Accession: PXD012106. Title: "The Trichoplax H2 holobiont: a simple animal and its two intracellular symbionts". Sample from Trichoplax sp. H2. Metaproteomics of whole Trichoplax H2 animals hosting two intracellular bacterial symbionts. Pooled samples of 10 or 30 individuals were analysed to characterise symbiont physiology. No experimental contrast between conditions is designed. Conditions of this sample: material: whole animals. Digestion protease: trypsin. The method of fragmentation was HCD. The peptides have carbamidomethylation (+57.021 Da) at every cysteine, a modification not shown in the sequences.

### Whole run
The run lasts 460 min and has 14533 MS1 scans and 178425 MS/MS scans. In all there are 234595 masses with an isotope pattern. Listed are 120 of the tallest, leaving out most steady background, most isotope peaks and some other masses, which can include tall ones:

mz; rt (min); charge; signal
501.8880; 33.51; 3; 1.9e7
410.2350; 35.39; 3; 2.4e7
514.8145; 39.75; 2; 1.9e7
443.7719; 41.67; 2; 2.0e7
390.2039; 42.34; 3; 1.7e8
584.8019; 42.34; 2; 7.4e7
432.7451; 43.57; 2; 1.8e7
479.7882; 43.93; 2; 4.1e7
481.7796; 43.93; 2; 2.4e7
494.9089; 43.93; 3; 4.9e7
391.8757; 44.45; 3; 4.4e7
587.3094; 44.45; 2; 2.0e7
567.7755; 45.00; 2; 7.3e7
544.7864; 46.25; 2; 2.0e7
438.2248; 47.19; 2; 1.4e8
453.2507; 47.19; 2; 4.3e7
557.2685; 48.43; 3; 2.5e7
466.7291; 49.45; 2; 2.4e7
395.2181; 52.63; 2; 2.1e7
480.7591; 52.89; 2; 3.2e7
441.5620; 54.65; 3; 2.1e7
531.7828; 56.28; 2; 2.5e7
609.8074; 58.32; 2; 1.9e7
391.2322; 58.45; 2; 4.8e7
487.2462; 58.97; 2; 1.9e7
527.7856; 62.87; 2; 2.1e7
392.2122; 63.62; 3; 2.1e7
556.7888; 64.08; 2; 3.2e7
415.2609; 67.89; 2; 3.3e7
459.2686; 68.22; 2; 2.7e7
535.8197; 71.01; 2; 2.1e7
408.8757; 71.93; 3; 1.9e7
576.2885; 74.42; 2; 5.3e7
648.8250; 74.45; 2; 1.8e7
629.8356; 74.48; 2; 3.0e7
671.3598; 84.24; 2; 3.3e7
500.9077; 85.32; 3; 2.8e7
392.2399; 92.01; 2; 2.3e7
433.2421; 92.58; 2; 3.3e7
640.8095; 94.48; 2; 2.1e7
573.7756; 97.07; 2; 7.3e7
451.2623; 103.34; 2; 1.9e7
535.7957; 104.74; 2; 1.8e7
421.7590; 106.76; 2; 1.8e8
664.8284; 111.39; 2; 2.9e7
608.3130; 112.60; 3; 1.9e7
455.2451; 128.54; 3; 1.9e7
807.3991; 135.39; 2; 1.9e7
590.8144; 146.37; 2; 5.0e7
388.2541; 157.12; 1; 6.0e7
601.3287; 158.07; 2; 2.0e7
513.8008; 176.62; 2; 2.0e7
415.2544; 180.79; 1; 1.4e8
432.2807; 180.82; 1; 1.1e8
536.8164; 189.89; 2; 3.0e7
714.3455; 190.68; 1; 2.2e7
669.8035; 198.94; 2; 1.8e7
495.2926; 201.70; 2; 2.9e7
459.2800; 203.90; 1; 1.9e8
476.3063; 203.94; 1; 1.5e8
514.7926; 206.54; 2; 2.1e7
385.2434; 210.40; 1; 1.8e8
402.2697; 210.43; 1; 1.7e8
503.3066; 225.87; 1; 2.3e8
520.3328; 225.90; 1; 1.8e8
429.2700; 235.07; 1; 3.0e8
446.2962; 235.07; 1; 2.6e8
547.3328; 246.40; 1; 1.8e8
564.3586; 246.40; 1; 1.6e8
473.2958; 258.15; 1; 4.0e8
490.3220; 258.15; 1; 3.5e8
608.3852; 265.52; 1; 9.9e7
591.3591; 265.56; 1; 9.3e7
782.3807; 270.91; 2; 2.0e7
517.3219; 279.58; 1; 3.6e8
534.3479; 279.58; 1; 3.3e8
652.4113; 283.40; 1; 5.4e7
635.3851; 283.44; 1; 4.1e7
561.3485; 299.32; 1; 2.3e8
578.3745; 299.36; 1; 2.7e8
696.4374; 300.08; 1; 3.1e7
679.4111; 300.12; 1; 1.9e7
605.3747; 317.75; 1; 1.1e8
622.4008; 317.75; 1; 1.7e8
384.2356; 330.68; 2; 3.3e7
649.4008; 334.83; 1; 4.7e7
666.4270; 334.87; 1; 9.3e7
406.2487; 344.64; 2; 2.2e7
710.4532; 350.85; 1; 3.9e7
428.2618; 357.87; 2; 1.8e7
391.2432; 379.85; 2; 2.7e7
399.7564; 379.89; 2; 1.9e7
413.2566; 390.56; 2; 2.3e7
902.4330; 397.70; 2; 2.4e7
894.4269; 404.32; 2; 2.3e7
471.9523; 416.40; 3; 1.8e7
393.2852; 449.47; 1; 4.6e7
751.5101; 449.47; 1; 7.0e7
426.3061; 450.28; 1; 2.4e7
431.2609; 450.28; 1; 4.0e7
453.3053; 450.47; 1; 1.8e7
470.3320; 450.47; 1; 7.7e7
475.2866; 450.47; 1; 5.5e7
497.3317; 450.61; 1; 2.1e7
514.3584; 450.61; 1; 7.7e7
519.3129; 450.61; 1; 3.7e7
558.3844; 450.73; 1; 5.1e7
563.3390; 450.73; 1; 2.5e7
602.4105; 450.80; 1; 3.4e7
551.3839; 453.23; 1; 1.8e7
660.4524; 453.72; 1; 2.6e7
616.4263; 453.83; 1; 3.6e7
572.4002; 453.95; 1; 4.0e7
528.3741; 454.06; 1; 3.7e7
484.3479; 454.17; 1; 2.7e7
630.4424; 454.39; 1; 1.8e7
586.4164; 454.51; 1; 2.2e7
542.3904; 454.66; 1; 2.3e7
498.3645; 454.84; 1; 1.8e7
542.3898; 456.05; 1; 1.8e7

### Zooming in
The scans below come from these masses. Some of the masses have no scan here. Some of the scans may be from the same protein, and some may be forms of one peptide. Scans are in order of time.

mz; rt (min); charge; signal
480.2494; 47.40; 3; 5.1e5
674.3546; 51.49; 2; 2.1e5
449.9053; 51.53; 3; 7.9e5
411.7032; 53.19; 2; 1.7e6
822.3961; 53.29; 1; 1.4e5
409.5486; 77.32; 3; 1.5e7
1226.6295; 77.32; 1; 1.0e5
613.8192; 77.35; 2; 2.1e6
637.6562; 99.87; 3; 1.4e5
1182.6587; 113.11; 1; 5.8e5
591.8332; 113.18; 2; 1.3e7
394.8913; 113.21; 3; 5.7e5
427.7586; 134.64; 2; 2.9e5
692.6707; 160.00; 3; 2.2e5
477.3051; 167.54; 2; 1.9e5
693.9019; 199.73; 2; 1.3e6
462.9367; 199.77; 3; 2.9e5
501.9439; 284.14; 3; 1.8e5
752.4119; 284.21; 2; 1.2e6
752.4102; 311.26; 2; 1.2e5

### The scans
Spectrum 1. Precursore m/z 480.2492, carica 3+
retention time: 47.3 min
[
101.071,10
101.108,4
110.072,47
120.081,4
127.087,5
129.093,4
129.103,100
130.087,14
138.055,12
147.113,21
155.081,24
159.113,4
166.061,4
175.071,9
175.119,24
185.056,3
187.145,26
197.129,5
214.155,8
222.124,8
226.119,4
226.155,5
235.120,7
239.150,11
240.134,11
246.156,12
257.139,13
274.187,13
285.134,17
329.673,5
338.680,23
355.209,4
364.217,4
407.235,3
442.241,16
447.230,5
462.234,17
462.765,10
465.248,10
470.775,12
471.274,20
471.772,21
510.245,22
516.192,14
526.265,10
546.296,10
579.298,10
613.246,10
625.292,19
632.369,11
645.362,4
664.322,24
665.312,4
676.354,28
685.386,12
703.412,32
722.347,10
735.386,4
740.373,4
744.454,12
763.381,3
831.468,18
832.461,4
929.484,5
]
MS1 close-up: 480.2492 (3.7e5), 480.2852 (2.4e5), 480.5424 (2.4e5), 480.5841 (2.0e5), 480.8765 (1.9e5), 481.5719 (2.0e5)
Rank 1: HFGPAPGVPHSHAK
Confidence: firm
Other possibilities: none
From: Large ribosomal subunit protein uL15/eL18 domain-containing protein (TRIADDRAFT_52962, B3RMX6, Trichoplax adhaerens)
Peak assignments: 129.103 y1-H2O, 110.072 imm H, 676.354 y6, 664.322 b7, 338.680 y6^2, 510.245 b5, 147.113 y1, 285.134 b2, 442.241 y4, 130.087 y1-NH3, 257.139 a2, 465.248 y9^2, 579.298 y5, 929.484 y9, 329.673 y6-H2O^2, 120.081 imm F, 226.119 internal-GPA, 101.108 imm K, 355.209 y3, 763.381 b8

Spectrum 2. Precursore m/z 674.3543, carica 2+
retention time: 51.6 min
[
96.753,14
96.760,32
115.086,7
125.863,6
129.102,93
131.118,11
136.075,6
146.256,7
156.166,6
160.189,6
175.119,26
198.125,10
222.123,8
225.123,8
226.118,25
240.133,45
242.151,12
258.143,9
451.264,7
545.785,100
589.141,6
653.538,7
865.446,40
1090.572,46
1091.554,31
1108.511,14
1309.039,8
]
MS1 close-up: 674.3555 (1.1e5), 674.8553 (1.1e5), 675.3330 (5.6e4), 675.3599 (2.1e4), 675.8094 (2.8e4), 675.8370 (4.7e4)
Rank 1: KEPQSNNVYIR
Confidence: good
Other possibilities: none
From: Large ribosomal subunit protein uL15/eL18 domain-containing protein (TRIADDRAFT_52962, B3RMX6, Trichoplax adhaerens)
Peak assignments: 545.785 y9^2, 1090.572 y9, 240.133 b2-H2O, 865.446 y7, 175.119 y1, 226.118 internal-PQ, 198.125 internal-PQ-CO, 258.143 b2, 451.264 y3, 136.075 imm Y

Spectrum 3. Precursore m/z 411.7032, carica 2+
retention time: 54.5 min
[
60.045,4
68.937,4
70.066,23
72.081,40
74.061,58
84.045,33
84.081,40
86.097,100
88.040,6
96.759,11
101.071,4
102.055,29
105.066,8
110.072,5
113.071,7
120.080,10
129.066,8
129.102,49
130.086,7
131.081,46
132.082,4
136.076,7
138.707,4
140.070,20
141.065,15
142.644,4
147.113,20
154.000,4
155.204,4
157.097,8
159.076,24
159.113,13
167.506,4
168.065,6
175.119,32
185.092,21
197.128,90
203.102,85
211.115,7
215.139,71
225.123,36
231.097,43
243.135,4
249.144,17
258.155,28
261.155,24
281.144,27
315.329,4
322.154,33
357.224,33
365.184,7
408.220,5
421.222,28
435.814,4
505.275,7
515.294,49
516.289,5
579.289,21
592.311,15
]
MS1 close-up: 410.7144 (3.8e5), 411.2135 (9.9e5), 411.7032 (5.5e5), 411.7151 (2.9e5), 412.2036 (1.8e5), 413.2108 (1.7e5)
Rank 1: TESPFNK
Confidence: firm
Other possibilities: none
From: Large ribosomal subunit protein uL15/eL18 domain-containing protein (TRIADDRAFT_52962, B3RMX6, Trichoplax adhaerens)
Peak assignments: 203.102 a2, 74.061 a1, 129.102 y1-H2O, 231.097 b2, 84.081 imm K-NH3, 84.045 imm E-H2O, 102.055 imm E, 261.155 y2, 70.066 imm P, 147.113 y1, 592.311 y5, 120.080 imm F, 130.086 y1-NH3, 505.275 y4, 408.220 y3, 60.045 imm S

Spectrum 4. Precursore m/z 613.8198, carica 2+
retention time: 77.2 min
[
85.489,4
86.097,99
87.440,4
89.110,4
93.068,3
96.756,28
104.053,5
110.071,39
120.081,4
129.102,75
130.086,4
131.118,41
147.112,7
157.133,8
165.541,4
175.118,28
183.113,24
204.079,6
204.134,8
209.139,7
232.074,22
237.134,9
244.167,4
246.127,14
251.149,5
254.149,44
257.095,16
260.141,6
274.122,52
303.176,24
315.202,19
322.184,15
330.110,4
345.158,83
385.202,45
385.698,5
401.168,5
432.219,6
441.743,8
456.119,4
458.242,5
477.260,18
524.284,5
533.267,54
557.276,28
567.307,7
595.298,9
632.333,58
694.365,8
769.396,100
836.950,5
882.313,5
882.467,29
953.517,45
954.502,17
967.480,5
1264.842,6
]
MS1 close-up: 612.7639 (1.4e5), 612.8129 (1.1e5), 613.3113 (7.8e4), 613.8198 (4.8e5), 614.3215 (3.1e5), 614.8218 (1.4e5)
Rank 1: ICALHVTEGAR
Confidence: firm
Other possibilities: none
From: Large ribosomal subunit protein uL15/eL18 domain-containing protein (TRIADDRAFT_52962, B3RMX6, Trichoplax adhaerens)
Peak assignments: 769.396 y7, 86.097 imm L/I, 345.158 b3, 632.333 y6, 533.267 y5, 274.122 b2, 385.202 y7^2, 953.517 y9, 110.071 imm H, 882.467 y8, 557.276 y10^2, 175.118 y1, 303.176 y3, 232.074 internal-CA, 477.260 y9^2, 246.127 a2, 237.134 internal-HV, 595.298 b5, 694.365 b6, 441.743 y8^2, 567.307 a5, 209.139 internal-HV-CO, 432.219 y4, 204.079 internal-CA-CO, 251.149 internal-LH, 458.242 b4

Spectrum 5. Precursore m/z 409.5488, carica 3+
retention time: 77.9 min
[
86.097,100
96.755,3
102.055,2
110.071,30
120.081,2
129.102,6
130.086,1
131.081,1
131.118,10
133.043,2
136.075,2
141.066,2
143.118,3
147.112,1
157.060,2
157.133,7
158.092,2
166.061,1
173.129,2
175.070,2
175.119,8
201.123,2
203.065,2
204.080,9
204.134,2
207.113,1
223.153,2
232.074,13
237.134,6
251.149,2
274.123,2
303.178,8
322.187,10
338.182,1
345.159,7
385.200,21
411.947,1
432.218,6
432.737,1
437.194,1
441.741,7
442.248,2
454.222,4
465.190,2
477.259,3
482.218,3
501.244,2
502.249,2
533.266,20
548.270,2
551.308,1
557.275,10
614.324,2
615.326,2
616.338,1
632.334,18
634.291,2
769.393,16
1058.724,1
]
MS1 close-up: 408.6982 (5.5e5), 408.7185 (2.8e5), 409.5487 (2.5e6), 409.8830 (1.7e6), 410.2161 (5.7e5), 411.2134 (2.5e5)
Same neutral mass as scan 4, at another charge. The peaks in common include scan 4's y4, y5, y6, y7, y7^2, y8^2, y9^2 and y10^2.
Rank 1: ICALHVTEGAR
Confidence: firm
Other possibilities: none
From: Large ribosomal subunit protein uL15/eL18 domain-containing protein (TRIADDRAFT_52962, B3RMX6, Trichoplax adhaerens)
Peak assignments: 86.097 imm L/I, 110.071 imm H, 385.200 y7^2, 533.266 y5, 632.334 y6, 769.393 y7, 232.074 internal-CA, 322.187 internal-ALH, 557.275 y10^2, 204.080 internal-CA-CO, 175.119 y1, 303.178 y3, 345.159 b3, 441.741 y8^2, 237.134 internal-HV, 432.218 y4, 477.259 y9^2, 482.218 internal-CALH, 548.270 y10-H2O^2, 274.123 b2, 133.043 imm C(cam), 201.123 internal-VT, 223.153 internal-LH-CO, 251.149 internal-LH, 158.092 y1-NH3, 102.055 imm E, 173.129 internal-VT-CO, 614.324 y6-H2O, 432.737 y8-H2O^2, 338.182 internal-HVT

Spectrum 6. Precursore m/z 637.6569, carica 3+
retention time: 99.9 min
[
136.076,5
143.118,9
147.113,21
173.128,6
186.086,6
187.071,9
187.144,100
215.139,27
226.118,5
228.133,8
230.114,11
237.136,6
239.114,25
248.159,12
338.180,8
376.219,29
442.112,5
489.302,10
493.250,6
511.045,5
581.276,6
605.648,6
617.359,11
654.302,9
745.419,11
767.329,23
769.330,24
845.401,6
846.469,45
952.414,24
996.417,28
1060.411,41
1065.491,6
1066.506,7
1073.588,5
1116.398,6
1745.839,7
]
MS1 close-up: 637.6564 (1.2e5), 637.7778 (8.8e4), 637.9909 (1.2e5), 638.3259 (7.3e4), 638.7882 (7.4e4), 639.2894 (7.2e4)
Rank 1: THVQDGEAGGITQQIGATK
Confidence: firm
Other possibilities: none
From: Eukaryotic translation initiation factor 5B (TRIADDRAFT_61546, B3SBA5, Trichoplax adhaerens)
Peak assignments: 187.144 internal-IT-CO, 846.469 y8, 376.219 y4, 215.139 internal-IT, 239.114 b2, 952.414 b10, 767.329 b7, 147.113 y1, 248.159 y2, 617.359 y6, 230.114 internal-TQ, 745.419 y7, 489.302 y5, 187.071 internal-GE, 228.133 internal-VQ, 338.180 b3, 581.276 b5, 186.086 internal-AGG, 1065.491 b11, 1073.588 y11

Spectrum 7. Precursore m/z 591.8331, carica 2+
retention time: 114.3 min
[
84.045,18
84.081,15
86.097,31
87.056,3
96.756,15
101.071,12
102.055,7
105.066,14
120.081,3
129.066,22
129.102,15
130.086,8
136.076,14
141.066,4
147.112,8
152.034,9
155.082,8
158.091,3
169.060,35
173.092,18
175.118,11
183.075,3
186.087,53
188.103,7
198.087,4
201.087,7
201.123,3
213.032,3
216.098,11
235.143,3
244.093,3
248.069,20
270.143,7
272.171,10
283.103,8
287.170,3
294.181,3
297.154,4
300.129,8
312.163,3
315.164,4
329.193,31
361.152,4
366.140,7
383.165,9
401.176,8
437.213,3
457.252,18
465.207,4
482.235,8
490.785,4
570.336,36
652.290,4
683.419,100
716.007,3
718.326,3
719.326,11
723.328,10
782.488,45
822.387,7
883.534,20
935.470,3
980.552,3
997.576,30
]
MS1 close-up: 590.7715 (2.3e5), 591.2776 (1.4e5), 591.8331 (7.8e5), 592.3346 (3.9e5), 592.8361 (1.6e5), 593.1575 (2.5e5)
Rank 1: GQNTVLLQGPR
Confidence: firm
Other possibilities: none
From: Large ribosomal subunit protein uL15/eL18 domain-containing protein (TRIADDRAFT_52962, B3RMX6, Trichoplax adhaerens)
Peak assignments: 683.419 y6, 186.087 b2, 782.488 y7, 570.336 y5, 169.060 b2-NH3, 329.193 y3, 86.097 imm L/I, 997.576 y9, 883.534 y8, 457.252 y4, 84.045 imm Q-NH3, 101.071 imm Q, 175.118 y1, 216.098 internal-NT, 272.171 y2, 383.165 b4-H2O, 300.129 b3, 283.103 b3-NH3, 401.176 b4, 482.235 b5-H2O, 155.082 internal-GP, 188.103 internal-NT-CO, 297.154 internal-NTV-H2O, 198.087 internal-NT-H2O, 315.164 internal-NTV, 158.091 a2, 87.056 imm N, 201.123 internal-TV, 980.552 y9-NH3, 312.163 y3-NH3

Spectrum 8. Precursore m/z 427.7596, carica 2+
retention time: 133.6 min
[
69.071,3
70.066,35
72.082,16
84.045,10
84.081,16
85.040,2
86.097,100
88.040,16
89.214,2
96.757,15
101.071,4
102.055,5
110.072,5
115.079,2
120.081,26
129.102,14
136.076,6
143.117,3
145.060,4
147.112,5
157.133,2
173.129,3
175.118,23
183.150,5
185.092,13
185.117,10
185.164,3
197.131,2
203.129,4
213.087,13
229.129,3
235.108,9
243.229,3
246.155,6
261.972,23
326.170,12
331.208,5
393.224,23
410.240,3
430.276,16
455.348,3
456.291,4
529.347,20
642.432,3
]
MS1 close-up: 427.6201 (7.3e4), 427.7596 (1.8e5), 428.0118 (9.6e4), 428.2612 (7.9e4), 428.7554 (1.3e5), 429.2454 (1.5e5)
Rank 1: DPIVVGVR
Confidence: firm
Other possibilities: none
From: Eukaryotic translation initiation factor 5B (TRIADDRAFT_61546, B3SBA5, Trichoplax adhaerens)
Peak assignments: 86.097 imm L/I, 70.066 imm P, 175.118 y1, 529.347 y5, 72.082 imm V, 88.040 a1, 430.276 y4, 185.092 a2, 213.087 b2, 326.170 b3, 331.208 y3, 642.432 y6

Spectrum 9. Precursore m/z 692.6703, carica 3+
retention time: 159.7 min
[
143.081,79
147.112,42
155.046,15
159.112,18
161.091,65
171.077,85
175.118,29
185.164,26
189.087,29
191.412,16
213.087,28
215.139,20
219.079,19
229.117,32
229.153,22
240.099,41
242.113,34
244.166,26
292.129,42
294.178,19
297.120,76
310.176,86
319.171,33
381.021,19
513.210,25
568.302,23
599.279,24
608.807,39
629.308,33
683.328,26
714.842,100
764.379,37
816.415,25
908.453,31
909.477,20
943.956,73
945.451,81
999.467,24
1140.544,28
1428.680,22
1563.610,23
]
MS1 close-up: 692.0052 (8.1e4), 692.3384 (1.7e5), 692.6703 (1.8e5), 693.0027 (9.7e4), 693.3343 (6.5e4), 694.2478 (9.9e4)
Rank 1: QQGFSVPDTGLEADEEKPK at M+1
Confidence: good
Other possibilities: none
From: Eukaryotic translation initiation factor 5B (TRIADDRAFT_61546, B3SBA5, Trichoplax adhaerens)
Peak assignments: 714.842 y13^2, 945.451 y8, 297.120 b3-NH3, 292.129 internal-GFS, 147.112 y1, 240.099 b2-NH3, 608.807 y11^2, 764.379 y14^2, 629.308 b6-H2O, 244.166 y2, 816.415 y7, 1428.680 y13

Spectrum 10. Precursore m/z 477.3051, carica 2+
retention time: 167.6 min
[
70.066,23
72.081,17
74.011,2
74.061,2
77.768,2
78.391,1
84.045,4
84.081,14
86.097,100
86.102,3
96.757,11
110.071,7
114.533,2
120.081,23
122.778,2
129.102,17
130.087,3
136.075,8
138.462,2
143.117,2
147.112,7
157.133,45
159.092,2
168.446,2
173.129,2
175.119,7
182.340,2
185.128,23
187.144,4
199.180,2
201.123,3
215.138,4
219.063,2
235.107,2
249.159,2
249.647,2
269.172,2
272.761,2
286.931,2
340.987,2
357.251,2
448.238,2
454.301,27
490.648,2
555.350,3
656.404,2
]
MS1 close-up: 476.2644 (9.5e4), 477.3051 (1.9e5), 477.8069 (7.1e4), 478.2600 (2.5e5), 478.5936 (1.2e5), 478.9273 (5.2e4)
Rank 1: ALLTTPPLK
Confidence: firm
Other possibilities: none
From: Eukaryotic translation initiation factor 5B (TRIADDRAFT_61546, B3SBA5, Trichoplax adhaerens)
Peak assignments: 86.097 imm L/I, 157.133 a2, 454.301 y4, 185.128 b2, 70.066 imm P, 129.102 y1-H2O, 84.081 imm K-NH3, 147.112 y1, 187.144 internal-LT-CO, 215.138 internal-LT, 555.350 y5, 130.087 y1-NH3, 357.251 y3, 656.404 y6, 74.061 imm T, 269.172 y5-H2O^2

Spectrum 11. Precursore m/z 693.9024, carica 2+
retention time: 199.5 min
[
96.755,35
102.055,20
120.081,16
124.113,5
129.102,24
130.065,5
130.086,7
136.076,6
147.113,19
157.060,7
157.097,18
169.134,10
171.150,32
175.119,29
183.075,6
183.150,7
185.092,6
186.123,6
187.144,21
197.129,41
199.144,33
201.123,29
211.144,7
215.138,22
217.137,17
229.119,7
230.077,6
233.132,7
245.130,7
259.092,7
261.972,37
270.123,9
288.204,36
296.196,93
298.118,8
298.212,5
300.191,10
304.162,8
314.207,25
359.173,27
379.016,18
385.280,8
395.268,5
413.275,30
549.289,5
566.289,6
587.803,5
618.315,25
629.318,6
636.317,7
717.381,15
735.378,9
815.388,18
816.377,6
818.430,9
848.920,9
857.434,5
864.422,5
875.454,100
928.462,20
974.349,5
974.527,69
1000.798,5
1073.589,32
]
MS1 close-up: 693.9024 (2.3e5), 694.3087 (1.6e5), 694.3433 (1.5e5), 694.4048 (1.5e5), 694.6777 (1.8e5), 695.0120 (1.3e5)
Rank 1: ITVVVGTVTNDIR
Confidence: firm
Other possibilities: none
From: Large ribosomal subunit protein uL15/eL18 domain-containing protein (TRIADDRAFT_52962, B3RMX6, Trichoplax adhaerens)
Peak assignments: 875.454 y8, 296.196 b3-H2O, 974.527 y9, 197.129 b2-H2O, 288.204 y2, 199.144 internal-VV, 1073.589 y10, 171.150 internal-VV-CO, 413.275 b4, 201.123 internal-TV, 175.119 y1, 618.315 y5, 314.207 b3, 129.102 internal-VG-CO, 215.138 b2, 187.144 a2, 157.097 internal-VG, 717.381 y6, 300.191 internal-TVV, 818.430 y7, 385.280 a4, 229.119 internal-DI, 230.077 internal-ND, 857.434 y8-H2O, 395.268 b4-H2O, 298.212 internal-VVV

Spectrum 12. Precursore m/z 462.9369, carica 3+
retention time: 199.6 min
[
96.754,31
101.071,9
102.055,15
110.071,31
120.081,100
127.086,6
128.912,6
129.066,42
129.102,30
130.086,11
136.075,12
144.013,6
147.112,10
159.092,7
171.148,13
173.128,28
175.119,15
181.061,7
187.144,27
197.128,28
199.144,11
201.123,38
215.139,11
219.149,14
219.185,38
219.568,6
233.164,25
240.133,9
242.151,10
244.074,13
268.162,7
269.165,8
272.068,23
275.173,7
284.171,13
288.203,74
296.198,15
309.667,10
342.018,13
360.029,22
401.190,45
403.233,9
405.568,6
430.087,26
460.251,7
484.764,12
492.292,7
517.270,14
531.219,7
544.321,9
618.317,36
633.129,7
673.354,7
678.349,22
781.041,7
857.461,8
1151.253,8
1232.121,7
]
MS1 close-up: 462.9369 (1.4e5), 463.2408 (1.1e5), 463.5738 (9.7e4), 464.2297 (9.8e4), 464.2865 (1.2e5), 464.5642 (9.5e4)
The same neutral mass as scan 11, at another charge and at about the same time. The peaks in common include that scan's b2, y1, y2 and y5.
Rank 1: ITVVVGTVTNDIR
Confidence: firm
Other possibilities: none
From: Large ribosomal subunit protein uL15/eL18 domain-containing protein (TRIADDRAFT_52962, B3RMX6, Trichoplax adhaerens)
Peak assignments: 288.203 y2, 618.317 y5, 197.128 b2-H2O, 187.144 a2, 296.198 b3-H2O, 175.119 y1, 517.270 y4, 215.139 b2, 309.667 y5^2, 403.233 y3, 857.461 y8-H2O

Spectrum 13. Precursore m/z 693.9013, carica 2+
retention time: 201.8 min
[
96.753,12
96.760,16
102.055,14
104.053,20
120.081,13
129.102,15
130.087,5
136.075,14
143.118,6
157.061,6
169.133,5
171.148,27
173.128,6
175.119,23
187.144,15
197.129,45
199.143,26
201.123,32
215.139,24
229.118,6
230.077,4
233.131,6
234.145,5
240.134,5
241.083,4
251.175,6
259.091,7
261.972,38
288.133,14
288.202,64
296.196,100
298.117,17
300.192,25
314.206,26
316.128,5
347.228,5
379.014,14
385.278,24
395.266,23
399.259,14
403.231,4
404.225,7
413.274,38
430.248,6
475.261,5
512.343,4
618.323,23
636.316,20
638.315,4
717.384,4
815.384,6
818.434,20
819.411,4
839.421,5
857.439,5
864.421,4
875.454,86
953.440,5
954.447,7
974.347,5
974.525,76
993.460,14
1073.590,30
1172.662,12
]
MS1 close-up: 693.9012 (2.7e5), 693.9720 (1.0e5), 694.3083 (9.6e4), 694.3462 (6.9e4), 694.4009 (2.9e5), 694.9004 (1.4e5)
The same neutral mass as scan 12, at another charge, but 2 min later. Recurring here: scan 12's b2, y1, y2, y3 and y5.
Rank 1: ITVVVGTVTNDIR
Confidence: firm
Other possibilities: none
From: Large ribosomal subunit protein uL15/eL18 domain-containing protein (TRIADDRAFT_52962, B3RMX6, Trichoplax adhaerens)
Peak assignments: 296.196 b3-H2O, 875.454 y8, 974.525 y9, 288.202 y2, 197.129 b2-H2O, 413.274 b4, 201.123 internal-TV, 1073.590 y10, 171.148 internal-VV-CO, 199.143 internal-VV, 314.206 b3, 300.192 internal-TVV, 215.139 b2, 385.278 a4, 175.119 y1, 618.323 y5, 395.266 b4-H2O, 818.434 y7, 187.144 a2, 399.259 internal-TVVV, 1172.662 y11, 229.118 internal-DI, 173.128 internal-TV-CO, 857.439 y8-H2O, 230.077 internal-ND, 403.231 y3, 512.343 b5, 717.384 y6

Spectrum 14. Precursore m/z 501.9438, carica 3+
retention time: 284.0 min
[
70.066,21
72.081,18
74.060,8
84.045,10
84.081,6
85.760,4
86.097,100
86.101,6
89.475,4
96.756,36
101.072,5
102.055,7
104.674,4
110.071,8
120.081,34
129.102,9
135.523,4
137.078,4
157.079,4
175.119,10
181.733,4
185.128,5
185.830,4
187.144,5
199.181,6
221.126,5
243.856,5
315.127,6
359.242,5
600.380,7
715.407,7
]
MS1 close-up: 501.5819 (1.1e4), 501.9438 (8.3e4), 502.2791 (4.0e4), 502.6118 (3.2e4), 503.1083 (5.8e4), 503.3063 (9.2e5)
Rank 1: AGGEILTFDQLALR
Confidence: good
Other possibilities: none
From: Large ribosomal subunit protein uL15/eL18 domain-containing protein (TRIADDRAFT_52962, B3RMX6, Trichoplax adhaerens)
Peak assignments: 86.097 imm L/I, 120.081 imm F, 84.045 imm E-H2O, 175.119 y1, 74.060 imm T, 600.380 y5, 102.055 imm E, 715.407 y6, 315.127 b4, 101.072 a2, 359.242 y3, 185.128 internal-LA

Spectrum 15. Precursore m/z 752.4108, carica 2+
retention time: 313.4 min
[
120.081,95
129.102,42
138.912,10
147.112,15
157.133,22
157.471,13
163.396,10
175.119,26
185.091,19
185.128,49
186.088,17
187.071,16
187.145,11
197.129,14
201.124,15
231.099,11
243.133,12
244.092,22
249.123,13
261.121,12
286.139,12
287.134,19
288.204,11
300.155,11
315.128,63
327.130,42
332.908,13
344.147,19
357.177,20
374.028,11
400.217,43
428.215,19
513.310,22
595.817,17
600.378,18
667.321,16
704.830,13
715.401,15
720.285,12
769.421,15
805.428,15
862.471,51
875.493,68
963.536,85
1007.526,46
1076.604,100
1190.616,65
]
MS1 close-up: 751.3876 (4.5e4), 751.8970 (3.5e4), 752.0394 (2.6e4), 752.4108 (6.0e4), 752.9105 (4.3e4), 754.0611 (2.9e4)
The same neutral mass as scan 14, at another charge, but 29 min later. The peaks in common include that scan's b4, y1, y5 and y6.
Rank 1: AGGEILTFDQLALR
Confidence: firm
Other possibilities: none
From: Large ribosomal subunit protein uL15/eL18 domain-containing protein (TRIADDRAFT_52962, B3RMX6, Trichoplax adhaerens)
Peak assignments: 1076.604 y9, 120.081 imm F, 963.536 y8, 315.128 b4, 862.471 y7, 400.217 a5, 175.119 y1, 244.092 internal-GGE, 357.177 internal-DQL, 287.134 a4, 428.215 b5, 600.378 y5, 186.088 b3, 715.401 y6, 300.155 internal-GEI, 288.204 y2

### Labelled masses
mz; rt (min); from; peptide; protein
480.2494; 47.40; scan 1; HFGPAPGVPHSHAK; Large ribosomal subunit protein uL15/eL18 domain-containing protein (B3RMX6)
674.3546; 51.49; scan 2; KEPQSNNVYIR; Large ribosomal subunit protein uL15/eL18 domain-containing protein (B3RMX6)
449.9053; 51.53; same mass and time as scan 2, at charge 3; KEPQSNNVYIR; Large ribosomal subunit protein uL15/eL18 domain-containing protein (B3RMX6)
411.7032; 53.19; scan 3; TESPFNK; Large ribosomal subunit protein uL15/eL18 domain-containing protein (B3RMX6)
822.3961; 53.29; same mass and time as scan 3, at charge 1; TESPFNK; Large ribosomal subunit protein uL15/eL18 domain-containing protein (B3RMX6)
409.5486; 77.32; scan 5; ICALHVTEGAR; Large ribosomal subunit protein uL15/eL18 domain-containing protein (B3RMX6)
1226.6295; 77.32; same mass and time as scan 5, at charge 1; ICALHVTEGAR; Large ribosomal subunit protein uL15/eL18 domain-containing protein (B3RMX6)
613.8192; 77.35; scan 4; ICALHVTEGAR; Large ribosomal subunit protein uL15/eL18 domain-containing protein (B3RMX6)
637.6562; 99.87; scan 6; THVQDGEAGGITQQIGATK; Eukaryotic translation initiation factor 5B (B3SBA5)
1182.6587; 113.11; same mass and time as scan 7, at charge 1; GQNTVLLQGPR; Large ribosomal subunit protein uL15/eL18 domain-containing protein (B3RMX6)
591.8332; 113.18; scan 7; GQNTVLLQGPR; Large ribosomal subunit protein uL15/eL18 domain-containing protein (B3RMX6)
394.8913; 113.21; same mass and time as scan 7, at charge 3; GQNTVLLQGPR; Large ribosomal subunit protein uL15/eL18 domain-containing protein (B3RMX6)
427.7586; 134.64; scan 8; DPIVVGVR; Eukaryotic translation initiation factor 5B (B3SBA5)
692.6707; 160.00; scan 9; QQGFSVPDTGLEADEEKPK at M+1; Eukaryotic translation initiation factor 5B (B3SBA5)
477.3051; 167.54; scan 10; ALLTTPPLK; Eukaryotic translation initiation factor 5B (B3SBA5)
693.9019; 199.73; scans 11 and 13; ITVVVGTVTNDIR; Large ribosomal subunit protein uL15/eL18 domain-containing protein (B3RMX6)
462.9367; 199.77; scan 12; ITVVVGTVTNDIR; Large ribosomal subunit protein uL15/eL18 domain-containing protein (B3RMX6)
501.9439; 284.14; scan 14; AGGEILTFDQLALR; Large ribosomal subunit protein uL15/eL18 domain-containing protein (B3RMX6)
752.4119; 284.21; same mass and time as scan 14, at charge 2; AGGEILTFDQLALR; Large ribosomal subunit protein uL15/eL18 domain-containing protein (B3RMX6)
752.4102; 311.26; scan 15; AGGEILTFDQLALR; Large ribosomal subunit protein uL15/eL18 domain-containing protein (B3RMX6)

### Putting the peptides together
- Scans 1, 2, 3, 4, 5, 7, 11, 12, 13, 14 and 15: 7 peptides of Large ribosomal subunit protein uL15/eL18 domain-containing protein (TRIADDRAFT_52962, B3RMX6, Trichoplax adhaerens). These scans cover residues 16-26, 39-45, 78-90, 99-109, 115-128, 132-142 and 150-163 of its 187 residues.
- Scans 6, 8, 9 and 10: 4 peptides of Eukaryotic translation initiation factor 5B (TRIADDRAFT_61546, B3SBA5, Trichoplax adhaerens). These scans cover residues 435-453, 632-650, 890-898 and 1093-1100 of its 1207 residues.